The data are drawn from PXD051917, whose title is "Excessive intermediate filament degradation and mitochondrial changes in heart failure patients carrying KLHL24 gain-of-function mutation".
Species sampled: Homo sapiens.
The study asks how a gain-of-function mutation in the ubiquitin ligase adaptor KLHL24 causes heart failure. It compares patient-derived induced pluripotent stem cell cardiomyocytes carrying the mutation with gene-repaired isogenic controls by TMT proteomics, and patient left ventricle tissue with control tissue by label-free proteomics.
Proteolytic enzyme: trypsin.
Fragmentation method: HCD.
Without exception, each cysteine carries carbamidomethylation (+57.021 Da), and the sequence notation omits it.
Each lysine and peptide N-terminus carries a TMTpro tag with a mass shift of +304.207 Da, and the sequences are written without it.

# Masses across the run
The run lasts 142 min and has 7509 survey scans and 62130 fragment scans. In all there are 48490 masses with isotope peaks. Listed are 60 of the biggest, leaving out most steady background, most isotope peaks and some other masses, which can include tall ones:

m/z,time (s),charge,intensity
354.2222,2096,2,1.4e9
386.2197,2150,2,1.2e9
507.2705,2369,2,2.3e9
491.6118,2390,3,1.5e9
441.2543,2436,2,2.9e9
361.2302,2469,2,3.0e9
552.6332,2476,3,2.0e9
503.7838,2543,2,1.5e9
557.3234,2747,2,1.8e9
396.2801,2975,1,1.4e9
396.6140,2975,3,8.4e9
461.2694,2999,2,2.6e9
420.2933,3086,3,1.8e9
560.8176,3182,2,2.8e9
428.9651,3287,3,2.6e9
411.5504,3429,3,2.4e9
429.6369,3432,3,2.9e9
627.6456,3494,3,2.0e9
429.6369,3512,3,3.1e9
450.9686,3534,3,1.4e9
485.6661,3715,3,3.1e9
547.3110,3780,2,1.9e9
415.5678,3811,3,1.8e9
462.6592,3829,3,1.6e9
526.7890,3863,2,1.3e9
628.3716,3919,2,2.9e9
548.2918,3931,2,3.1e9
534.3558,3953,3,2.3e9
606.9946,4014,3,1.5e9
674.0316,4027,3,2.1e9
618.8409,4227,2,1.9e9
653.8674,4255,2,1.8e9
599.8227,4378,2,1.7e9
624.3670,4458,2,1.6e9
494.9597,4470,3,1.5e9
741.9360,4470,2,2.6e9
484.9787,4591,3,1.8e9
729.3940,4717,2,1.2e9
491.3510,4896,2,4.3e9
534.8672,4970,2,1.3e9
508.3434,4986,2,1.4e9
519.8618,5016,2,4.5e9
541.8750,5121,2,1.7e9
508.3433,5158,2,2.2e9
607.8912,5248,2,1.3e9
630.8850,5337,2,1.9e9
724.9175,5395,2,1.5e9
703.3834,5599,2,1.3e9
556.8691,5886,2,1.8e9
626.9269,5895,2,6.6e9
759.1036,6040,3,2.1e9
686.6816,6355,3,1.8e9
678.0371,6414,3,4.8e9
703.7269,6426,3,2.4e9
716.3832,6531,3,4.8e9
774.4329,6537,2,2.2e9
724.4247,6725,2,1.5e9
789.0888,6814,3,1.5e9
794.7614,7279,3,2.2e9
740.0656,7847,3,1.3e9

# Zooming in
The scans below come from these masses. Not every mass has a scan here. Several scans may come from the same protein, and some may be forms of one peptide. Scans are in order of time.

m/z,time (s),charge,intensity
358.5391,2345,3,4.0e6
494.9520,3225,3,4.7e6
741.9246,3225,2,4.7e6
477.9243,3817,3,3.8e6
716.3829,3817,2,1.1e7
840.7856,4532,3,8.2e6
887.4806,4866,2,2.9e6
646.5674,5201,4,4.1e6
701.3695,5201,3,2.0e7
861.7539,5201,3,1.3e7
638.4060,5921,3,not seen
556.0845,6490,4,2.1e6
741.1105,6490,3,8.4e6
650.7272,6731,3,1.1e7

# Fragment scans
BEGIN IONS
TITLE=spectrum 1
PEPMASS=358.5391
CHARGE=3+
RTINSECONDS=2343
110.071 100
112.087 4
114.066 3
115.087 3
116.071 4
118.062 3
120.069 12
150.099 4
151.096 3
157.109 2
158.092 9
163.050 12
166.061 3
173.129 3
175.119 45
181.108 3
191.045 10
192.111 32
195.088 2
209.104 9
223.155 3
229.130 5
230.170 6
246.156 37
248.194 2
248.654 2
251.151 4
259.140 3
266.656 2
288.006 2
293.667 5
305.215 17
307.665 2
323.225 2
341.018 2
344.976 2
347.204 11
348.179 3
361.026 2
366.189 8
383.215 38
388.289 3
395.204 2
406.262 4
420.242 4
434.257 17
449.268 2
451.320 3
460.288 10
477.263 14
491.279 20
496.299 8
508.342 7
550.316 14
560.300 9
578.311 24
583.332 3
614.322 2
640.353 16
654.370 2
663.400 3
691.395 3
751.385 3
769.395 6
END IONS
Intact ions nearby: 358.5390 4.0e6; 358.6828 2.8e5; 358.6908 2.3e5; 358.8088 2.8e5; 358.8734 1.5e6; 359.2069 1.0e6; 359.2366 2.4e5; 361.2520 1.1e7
Identified fragments:
  175.119 y1 +R
  246.156 y2 +A
  383.215 y3 +H
  192.111 y3^2+
  496.299 y4 +L
  248.654 y4^2+
  583.332 y5 +S
  640.353 y6 +G
  434.257 b1 +E
  491.279 b2 +G
  578.311 b3 +S
  691.395 b4 +L
  157.109 y1-H2O
  158.092 y1-NH3
  229.130 y2-NH3
  366.189 y3-NH3
  560.300 b3-H2O
  406.262 a1
  550.316 a3
  663.400 a4
  181.108 internal HA-CO
  209.104 internal HA
  223.155 internal LH-CO
  251.151 internal LH
  395.204 internal GSLH
  110.071 immonium H
  112.087 immonium R-NH3
  305.215 cleaved tag
Proposed peptide: EGSLHAR
Reliability: almost certain, 99%
Could also be: none close
Protein: Ryanodine receptor 2 (RYR2, Q92736) (or a close relative)

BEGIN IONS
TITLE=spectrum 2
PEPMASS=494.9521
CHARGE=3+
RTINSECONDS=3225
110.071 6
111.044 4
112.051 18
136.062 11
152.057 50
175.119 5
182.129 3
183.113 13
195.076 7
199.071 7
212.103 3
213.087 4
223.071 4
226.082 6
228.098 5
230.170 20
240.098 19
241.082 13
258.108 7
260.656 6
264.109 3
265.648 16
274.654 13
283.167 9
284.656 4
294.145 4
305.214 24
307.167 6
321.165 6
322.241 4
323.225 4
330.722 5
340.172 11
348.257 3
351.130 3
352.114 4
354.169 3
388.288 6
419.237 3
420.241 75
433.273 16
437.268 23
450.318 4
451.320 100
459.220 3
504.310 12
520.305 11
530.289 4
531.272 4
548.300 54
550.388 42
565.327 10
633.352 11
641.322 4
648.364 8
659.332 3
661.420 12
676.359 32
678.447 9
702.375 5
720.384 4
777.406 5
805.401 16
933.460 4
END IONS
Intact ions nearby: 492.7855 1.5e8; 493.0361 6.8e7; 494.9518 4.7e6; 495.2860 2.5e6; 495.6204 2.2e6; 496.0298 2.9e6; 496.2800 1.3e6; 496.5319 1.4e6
Identified fragments:
  451.320 y1 +K
  550.388 y2 +V
  678.447 y3 +Q
  420.241 b1 +D
  548.300 b2 +Q
  676.359 b3 +Q
  805.401 b4 +E
  933.460 b5 +Q
  661.420 y3-NH3
  530.289 b2-H2O
  531.272 b2-NH3
  659.332 b3-NH3
  520.305 a2
  648.364 a3
  777.406 a4
  240.098 internal QE-H2O
  258.108 internal QE
  305.214 cleaved tag
Proposed peptide: DQQEQVK
Reliability: almost certain, 99%
Could also be: none close
Protein: Ryanodine receptor 2 (RYR2, Q92736) (or a close relative)

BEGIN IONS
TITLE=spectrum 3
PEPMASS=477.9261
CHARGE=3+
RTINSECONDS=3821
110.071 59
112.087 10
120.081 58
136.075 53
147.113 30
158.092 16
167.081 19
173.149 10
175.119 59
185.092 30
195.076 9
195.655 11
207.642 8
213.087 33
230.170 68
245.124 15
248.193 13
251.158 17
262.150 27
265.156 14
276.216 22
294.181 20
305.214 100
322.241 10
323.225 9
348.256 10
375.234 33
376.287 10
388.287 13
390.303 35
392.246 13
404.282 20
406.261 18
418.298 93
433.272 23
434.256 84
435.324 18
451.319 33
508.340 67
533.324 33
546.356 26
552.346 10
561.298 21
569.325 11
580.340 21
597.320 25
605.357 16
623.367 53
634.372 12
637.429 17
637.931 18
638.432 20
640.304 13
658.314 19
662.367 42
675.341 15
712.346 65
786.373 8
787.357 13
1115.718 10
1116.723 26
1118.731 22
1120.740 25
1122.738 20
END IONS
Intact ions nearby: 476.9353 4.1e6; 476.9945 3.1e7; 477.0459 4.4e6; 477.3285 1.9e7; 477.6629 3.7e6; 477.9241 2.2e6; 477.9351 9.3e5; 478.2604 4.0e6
Identified fragments:
  451.319 y1 +K
  508.340 y2 +G
  623.367 y3 +D
  434.256 b1 +E
  597.320 b2 +Y
  712.346 b3 +D
  605.357 y3-H2O
  406.261 a1
  569.325 a2
  136.075 immonium Y
  305.214 cleaved tag
Proposed peptide: EYDPDGK
Reliability: almost certain, 99%
Could also be: none close
Protein: Ryanodine receptor 2 (RYR2, Q92736) (or a close relative)

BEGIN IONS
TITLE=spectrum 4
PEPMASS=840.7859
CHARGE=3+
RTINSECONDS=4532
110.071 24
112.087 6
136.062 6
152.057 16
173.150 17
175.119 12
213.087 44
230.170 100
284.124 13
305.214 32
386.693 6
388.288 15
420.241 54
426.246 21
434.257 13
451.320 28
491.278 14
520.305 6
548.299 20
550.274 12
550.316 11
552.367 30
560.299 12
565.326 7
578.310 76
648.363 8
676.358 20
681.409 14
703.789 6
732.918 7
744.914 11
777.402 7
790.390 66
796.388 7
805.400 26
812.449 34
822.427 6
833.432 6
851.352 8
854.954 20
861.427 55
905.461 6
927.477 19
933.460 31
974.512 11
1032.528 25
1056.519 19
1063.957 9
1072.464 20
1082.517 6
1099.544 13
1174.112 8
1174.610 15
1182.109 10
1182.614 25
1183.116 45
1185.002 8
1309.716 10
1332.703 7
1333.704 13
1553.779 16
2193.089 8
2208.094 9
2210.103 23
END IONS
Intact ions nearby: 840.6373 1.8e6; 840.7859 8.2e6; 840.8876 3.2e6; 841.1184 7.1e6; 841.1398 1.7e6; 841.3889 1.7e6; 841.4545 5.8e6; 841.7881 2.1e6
Against scan 2, the neutral mass is about 1037.50 Da heavier. The peaks in common include that scan's b1, b2, b3, b4, b5 and y1.
Identified fragments:
  451.320 y1 +K
  552.367 y2 +T
  681.409 y3 +E
  812.449 y4 +M
  927.477 y5 +D
  1056.519 y6 +E
  744.914 y7^2+ +K
  420.241 b1 +D
  548.299 b2 +Q
  676.358 b3 +Q
  805.400 b4 +E
  933.460 b5 +Q
  1032.528 b6 +V
  732.918 b7^2+ +K
  854.954 b9^2+ +ED
  520.305 a2
  648.363 a3
  777.402 a4
  905.461 a5
  305.214 cleaved tag
Proposed peptide: DQQEQVKEDMETK
Reliability: almost certain, 99%
Could also be: none close
Protein: Ryanodine receptor 2 (RYR2, Q92736) (or a close relative)

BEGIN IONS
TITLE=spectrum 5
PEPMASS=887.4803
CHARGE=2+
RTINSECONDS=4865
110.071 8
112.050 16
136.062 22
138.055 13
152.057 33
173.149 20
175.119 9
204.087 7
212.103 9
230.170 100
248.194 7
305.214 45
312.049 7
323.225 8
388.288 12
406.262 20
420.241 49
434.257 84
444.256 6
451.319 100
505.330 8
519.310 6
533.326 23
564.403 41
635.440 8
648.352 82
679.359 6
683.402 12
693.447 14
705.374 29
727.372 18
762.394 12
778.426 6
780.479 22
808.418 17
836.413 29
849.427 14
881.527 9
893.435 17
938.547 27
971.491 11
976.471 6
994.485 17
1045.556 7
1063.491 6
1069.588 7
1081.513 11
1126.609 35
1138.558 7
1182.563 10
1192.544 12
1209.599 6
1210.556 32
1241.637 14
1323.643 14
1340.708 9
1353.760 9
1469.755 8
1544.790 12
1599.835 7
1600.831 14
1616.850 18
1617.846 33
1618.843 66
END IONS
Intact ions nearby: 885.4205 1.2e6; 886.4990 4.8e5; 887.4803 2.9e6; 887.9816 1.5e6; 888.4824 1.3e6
Identified fragments:
  451.319 y1 +K
  564.403 y2 +I
  693.447 y3 +E
  780.479 y4 +S
  881.527 y5 +T
  938.547 y6 +G
  1069.588 y7 +M
  1126.609 y8 +G
  1241.637 y9 +D
  1340.708 y10 +V
  434.257 b1 +E
  533.326 b2 +V
  648.352 b3 +D
  705.374 b4 +G
  836.413 b5 +M
  893.435 b6 +G
  994.485 b7 +T
  1081.513 b8 +S
  1210.556 b9 +E
  1323.643 b10 +I
  976.471 b7-H2O
  1192.544 b9-H2O
  406.262 a1
  505.330 a2
  808.418 a5
  1182.563 a9
  305.214 cleaved tag
Proposed peptide: EVDGMGTSEIK
Reliability: almost certain, 99%
Could also be: none close
Protein: Ryanodine receptor 2 (RYR2, Q92736)

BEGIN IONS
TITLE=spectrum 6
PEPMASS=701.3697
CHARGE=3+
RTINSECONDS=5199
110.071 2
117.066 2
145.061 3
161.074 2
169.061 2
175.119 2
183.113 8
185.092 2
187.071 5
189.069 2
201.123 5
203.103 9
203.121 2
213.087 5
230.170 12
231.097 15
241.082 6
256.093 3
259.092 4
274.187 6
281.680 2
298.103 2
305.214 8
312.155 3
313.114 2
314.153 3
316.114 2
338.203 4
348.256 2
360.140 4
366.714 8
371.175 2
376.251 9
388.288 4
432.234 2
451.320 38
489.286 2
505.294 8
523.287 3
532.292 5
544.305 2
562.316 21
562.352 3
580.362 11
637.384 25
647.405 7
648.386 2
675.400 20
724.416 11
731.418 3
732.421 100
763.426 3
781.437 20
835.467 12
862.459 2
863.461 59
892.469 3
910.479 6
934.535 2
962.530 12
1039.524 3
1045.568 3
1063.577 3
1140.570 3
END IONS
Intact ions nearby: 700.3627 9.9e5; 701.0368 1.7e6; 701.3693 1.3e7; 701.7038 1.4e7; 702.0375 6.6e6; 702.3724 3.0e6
Identified fragments:
  451.320 y1 +K
  580.362 y2 +E
  637.384 y3 +G
  724.416 y4 +S
  781.437 y5 +G
  910.479 y6 +E
  1039.524 y7 +E
  1140.570 y8 +T
  376.251 b1 +A
  505.294 b2 +E
  562.316 b3 +G
  675.400 b4 +L
  732.421 b5 +G
  863.461 b6 +M
  962.530 b7 +V
  1063.577 b8 +T
  562.352 y2-H2O
  281.680 y2-H2O^2+
  763.426 y5-H2O
  892.469 y6-H2O
  544.305 b3-H2O
  1045.568 b8-H2O
  348.256 a1
  647.405 a4
  835.467 a6
  934.535 a7
  117.066 internal GS-CO
  145.061 internal GS
  161.074 internal GM-CO
  169.061 internal EG-H2O
  183.113 internal VT-H2O
  187.071 internal EG
  189.069 internal GM
  201.123 internal VT
  203.103 internal TE-CO
  213.087 internal TE-H2O
  231.097 internal TE
  241.082 internal EE-H2O
  259.092 internal EE
  298.103 internal EEG-H2O
  316.114 internal EEG
  360.140 internal TEE
  305.214 cleaved tag
Proposed peptide: AEGLGMVTEEGSGEK
Reliability: almost certain, 99%
Could also be: none close
Protein: Ryanodine receptor 2 (RYR2, Q92736)

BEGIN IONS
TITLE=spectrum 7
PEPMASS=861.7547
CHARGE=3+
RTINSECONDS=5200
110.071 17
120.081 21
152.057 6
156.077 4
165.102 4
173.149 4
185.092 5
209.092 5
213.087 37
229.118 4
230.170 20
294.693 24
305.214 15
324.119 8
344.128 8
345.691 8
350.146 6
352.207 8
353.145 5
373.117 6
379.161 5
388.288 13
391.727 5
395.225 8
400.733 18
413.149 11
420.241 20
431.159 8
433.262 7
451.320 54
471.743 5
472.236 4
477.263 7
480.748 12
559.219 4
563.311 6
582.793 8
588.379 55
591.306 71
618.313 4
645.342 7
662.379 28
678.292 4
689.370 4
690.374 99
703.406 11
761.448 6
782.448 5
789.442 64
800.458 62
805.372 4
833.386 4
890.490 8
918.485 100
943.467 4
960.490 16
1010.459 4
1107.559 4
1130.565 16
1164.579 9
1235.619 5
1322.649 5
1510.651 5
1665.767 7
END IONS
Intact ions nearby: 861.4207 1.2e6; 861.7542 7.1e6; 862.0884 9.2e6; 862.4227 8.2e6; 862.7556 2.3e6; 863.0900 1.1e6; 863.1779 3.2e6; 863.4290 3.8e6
Identified fragments:
  451.320 y1 +K
  588.379 y2 +H
  294.693 y2^2+
  703.406 y3 +D
  352.207 y3^2+
  800.458 y4 +P
  400.733 y4^2+
  960.490 y5 +C
  480.748 y5^2+
  1107.559 y6 +F
  1164.579 y7 +G
  582.793 y7^2+
  1235.619 y8 +A
  618.313 y8^2+
  1322.649 y9 +S
  1665.767 y12 +PDM
  833.386 y12^2+
  420.241 b1 +D
  477.263 b2 +G
  591.306 b3 +N
  690.374 b4 +V
  789.442 b5 +V
  918.485 b6 +E
  1130.565 b8 +PD
  782.448 y4-H2O
  391.727 y4-H2O^2+
  943.467 y5-NH3
  471.743 y5-H2O^2+
  472.236 y5-NH3^2+
  563.311 a3
  662.379 a4
  761.448 a5
  890.490 a6
  185.092 internal PD-CO
  213.087 internal PD
  229.118 internal VE
  344.128 internal PDM
  350.146 internal PDH
  373.117 internal CPD
  431.159 internal PDMS
  559.219 internal PDMSAG
  110.071 immonium H
  120.081 immonium F
  305.214 cleaved tag
Proposed peptide: DGNVVEPDMSAGFCPDHK
Reliability: almost certain, 99%
Could also be: none close
Protein: Ryanodine receptor 2 (RYR2, Q92736)

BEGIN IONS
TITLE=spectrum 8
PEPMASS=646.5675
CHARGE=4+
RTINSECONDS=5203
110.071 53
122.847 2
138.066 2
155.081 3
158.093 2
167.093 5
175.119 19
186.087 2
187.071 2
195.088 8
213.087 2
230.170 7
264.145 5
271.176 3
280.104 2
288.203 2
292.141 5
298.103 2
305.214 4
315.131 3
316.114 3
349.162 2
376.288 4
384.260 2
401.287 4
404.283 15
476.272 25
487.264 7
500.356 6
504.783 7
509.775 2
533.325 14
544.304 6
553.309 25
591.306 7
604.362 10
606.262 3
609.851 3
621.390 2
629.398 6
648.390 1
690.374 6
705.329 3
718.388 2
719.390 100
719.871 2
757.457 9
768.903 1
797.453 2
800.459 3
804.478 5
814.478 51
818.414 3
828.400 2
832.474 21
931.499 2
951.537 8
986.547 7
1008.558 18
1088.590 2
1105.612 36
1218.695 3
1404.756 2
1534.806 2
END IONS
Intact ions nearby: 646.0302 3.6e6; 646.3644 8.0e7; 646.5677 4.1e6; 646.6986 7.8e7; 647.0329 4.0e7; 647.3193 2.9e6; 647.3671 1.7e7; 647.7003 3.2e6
The same neutral mass as scan 7, at another charge and at about the same time. The peaks in common include scan 7's b3, b4 and y4.
Identified fragments:
  800.459 y4
  591.306 b3 +DGN
  690.374 b4 +V
  110.071 immonium H
  305.214 cleaved tag
Proposed peptide: DGNVVEPDMSAGFCPDHK
Reliability: about even, 60%
Could also be: none close
Protein: Ryanodine receptor 2 (RYR2, Q92736), if the peptide is right
Probable second peptide in the scan: VEADIPGHGQEVLIR (3+), giving y1 175.119, y2 288.203, y3 401.287, y4 500.356, b2 533.325, b3 604.362, y5 629.398, b4 719.390, y6 757.457, y7 814.478, b5 832.474, y8 951.537, b7 986.547, y9 1008.558, y10 1105.612, y11 1218.695, y13 1404.756

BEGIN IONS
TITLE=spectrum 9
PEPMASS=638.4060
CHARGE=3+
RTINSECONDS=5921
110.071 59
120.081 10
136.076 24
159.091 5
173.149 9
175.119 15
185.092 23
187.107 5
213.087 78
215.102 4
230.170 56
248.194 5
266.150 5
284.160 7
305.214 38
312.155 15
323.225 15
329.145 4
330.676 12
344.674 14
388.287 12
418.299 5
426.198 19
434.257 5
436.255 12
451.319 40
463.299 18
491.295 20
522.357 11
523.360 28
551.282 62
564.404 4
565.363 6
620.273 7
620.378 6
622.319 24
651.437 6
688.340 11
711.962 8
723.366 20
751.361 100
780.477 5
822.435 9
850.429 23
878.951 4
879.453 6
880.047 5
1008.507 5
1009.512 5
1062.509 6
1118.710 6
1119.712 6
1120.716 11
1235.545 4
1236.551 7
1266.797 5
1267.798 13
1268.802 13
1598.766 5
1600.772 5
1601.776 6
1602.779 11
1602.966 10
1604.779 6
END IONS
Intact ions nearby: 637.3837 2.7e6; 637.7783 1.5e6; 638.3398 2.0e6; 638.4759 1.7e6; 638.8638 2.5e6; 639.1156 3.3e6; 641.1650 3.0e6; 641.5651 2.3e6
Identified fragments:
  451.319 y1 +K
  564.404 y2 +L
  651.437 y3 +S
  780.477 y4 +E
  711.962 y7^2+ +PIK
  491.295 b1 +W
  463.299 a1
  159.091 immonium W
  305.214 cleaved tag
Proposed peptide: WPIKESLK
Reliability: highly likely, 90%
Could also be: none close
Protein: Ryanodine receptor 2 (RYR2, Q92736) (or a close relative)

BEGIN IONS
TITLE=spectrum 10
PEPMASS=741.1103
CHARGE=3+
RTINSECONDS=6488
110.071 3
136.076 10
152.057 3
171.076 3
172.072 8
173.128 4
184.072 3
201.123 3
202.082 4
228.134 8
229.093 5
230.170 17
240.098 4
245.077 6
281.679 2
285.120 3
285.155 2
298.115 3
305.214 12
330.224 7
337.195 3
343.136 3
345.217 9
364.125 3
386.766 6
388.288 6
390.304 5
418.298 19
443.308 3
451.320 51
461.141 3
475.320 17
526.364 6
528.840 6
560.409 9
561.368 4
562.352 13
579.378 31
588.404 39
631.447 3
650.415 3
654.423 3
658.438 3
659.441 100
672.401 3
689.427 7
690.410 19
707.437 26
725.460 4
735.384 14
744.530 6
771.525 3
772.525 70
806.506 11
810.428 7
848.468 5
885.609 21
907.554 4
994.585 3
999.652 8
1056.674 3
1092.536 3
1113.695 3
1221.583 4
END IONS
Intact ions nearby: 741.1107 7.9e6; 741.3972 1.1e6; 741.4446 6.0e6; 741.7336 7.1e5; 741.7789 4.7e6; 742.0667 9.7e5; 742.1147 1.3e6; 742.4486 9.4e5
Identified fragments:
  451.320 y1 +K
  579.378 y2 +Q
  707.437 y3 +Q
  806.506 y4 +V
  907.554 y5 +T
  994.585 y6 +S
  418.298 b1 +L
  475.320 b2 +G
  588.404 b3 +I
  659.441 b4 +A
  772.525 b5 +I
  885.609 b6 +L
  999.652 b7 +N
  1056.674 b8 +G
  1113.695 b9 +G
  561.368 y2-H2O
  562.352 y2-NH3
  281.679 y2-NH3^2+
  689.427 y3-H2O
  690.410 y3-NH3
  390.304 a1
  560.409 a3
  631.447 a4
  744.530 a5
  172.072 internal NG
  173.128 internal TV-CO
  184.072 internal NS-H2O
  201.123 internal TV
  202.082 internal NS
  228.134 internal LN
  229.093 internal NGG
  285.155 internal LNG
  343.136 internal NGGN
  305.214 cleaved tag
Proposed peptide: LGIAILNGGNSTVQQK
Reliability: almost certain, 99%
Could also be: none close
Protein: Ryanodine receptor 2 (RYR2, Q92736)

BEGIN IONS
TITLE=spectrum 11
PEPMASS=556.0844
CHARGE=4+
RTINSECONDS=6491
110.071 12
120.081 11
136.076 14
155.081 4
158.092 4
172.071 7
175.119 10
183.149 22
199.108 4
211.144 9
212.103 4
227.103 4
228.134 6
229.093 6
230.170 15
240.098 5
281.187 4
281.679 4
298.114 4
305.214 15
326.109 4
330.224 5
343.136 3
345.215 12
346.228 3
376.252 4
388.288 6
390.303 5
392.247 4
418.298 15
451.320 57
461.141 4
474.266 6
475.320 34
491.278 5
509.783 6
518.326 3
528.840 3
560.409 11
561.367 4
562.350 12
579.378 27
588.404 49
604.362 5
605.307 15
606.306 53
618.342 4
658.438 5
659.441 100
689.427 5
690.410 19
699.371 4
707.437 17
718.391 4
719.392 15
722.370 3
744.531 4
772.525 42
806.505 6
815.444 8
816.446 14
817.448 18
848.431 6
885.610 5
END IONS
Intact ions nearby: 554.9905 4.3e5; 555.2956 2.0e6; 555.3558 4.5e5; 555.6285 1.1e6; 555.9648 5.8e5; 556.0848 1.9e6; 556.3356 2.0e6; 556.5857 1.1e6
Same neutral mass as scan 10, at another charge and at about the same time. The peaks in common include that scan's b3, b4, b5, b6, y1, y2, y3 and y4.
Identified fragments:
  451.320 y1 +K
  579.378 y2 +Q
  707.437 y3 +Q
  806.505 y4 +V
  418.298 b1 +L
  475.320 b2 +G
  588.404 b3 +I
  659.441 b4 +A
  772.525 b5 +I
  885.610 b6 +L
  561.367 y2-H2O
  562.350 y2-NH3
  281.679 y2-NH3^2+
  689.427 y3-H2O
  690.410 y3-NH3
  390.303 a1
  560.409 a3
  744.531 a5
  172.071 internal NG
  228.134 internal LN
  229.093 internal NGG
  343.136 internal NGGN
  305.214 cleaved tag
Proposed peptide: LGIAILNGGNSTVQQK
Reliability: almost certain, 99%
Could also be: none close
Protein: Ryanodine receptor 2 (RYR2, Q92736)
Probable second peptide in the scan: ADDLEPIMELGR (3+), giving y1 175.119, y4 474.266, b2 491.278, y5 605.307, b3 606.306, y6 718.391, b4 719.392, y7 815.444, b5 848.431

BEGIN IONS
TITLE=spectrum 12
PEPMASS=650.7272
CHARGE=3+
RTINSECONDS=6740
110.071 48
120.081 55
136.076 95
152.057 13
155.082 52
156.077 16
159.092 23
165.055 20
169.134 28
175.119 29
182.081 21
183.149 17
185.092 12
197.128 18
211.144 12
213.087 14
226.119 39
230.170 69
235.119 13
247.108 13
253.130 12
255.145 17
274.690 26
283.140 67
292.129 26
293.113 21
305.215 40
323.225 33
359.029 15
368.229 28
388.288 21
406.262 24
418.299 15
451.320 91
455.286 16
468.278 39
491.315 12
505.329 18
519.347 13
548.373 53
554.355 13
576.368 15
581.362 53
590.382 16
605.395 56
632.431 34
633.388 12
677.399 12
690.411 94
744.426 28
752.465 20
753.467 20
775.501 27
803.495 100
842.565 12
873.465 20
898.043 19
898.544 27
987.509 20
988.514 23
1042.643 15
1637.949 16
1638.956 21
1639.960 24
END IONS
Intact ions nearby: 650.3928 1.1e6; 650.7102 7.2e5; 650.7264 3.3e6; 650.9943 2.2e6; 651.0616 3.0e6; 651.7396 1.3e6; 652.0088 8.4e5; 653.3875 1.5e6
Identified fragments:
  451.320 y1 +K
  548.373 y2 +P
  274.690 y2^2+
  605.395 y3 +G
  752.465 y4 +F
  406.262 b1 +T
  505.329 b2 +V
  576.368 b3 +A
  633.388 b4 +G
  690.411 b5 +G
  803.495 b6 +L
  775.501 a6
  226.119 internal PGA
  283.140 internal PGAG
  120.081 immonium F
  305.215 cleaved tag
Proposed peptide: TVAGGLPGAGLFGPK
Reliability: almost certain, 99%
Could also be: none close
Protein: Ryanodine receptor 2 (RYR2, Q92736)

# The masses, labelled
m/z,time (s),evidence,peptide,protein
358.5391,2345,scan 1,EGSLHAR,RYR2 (or a close relative)
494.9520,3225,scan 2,DQQEQVK,RYR2 (or a close relative)
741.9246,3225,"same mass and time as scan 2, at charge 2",DQQEQVK,RYR2 (or a close relative)
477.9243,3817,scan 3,EYDPDGK,RYR2 (or a close relative)
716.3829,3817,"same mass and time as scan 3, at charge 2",EYDPDGK,RYR2 (or a close relative)
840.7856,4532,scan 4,DQQEQVKEDMETK,RYR2 (or a close relative)
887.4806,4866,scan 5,EVDGMGTSEIK,RYR2
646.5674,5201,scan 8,DGNVVEPDMSAGFCPDHK (uncertain),"RYR2, if the peptide is right"
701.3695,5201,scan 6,AEGLGMVTEEGSGEK,RYR2
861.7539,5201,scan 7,DGNVVEPDMSAGFCPDHK,RYR2
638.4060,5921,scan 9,WPIKESLK,RYR2 (or a close relative)
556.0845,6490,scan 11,LGIAILNGGNSTVQQK,RYR2
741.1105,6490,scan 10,LGIAILNGGNSTVQQK,RYR2
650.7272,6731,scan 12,TVAGGLPGAGLFGPK,RYR2

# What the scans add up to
- Scans 1, 2, 3, 4, 5, 6, 7, 9, 10, 11 and 12: 10 peptides of Ryanodine receptor 2 (RYR2, Q92736). These scans cover residues 345-355, 1317-1331, 1801-1807, 2448-2465, 2773-2780, 3761-3776, 3814-3828, 4034-4040 and 4875-4887 of its 4967 residues. 5 of the peptides could also come from a close relative. Scan 8 may belong here too.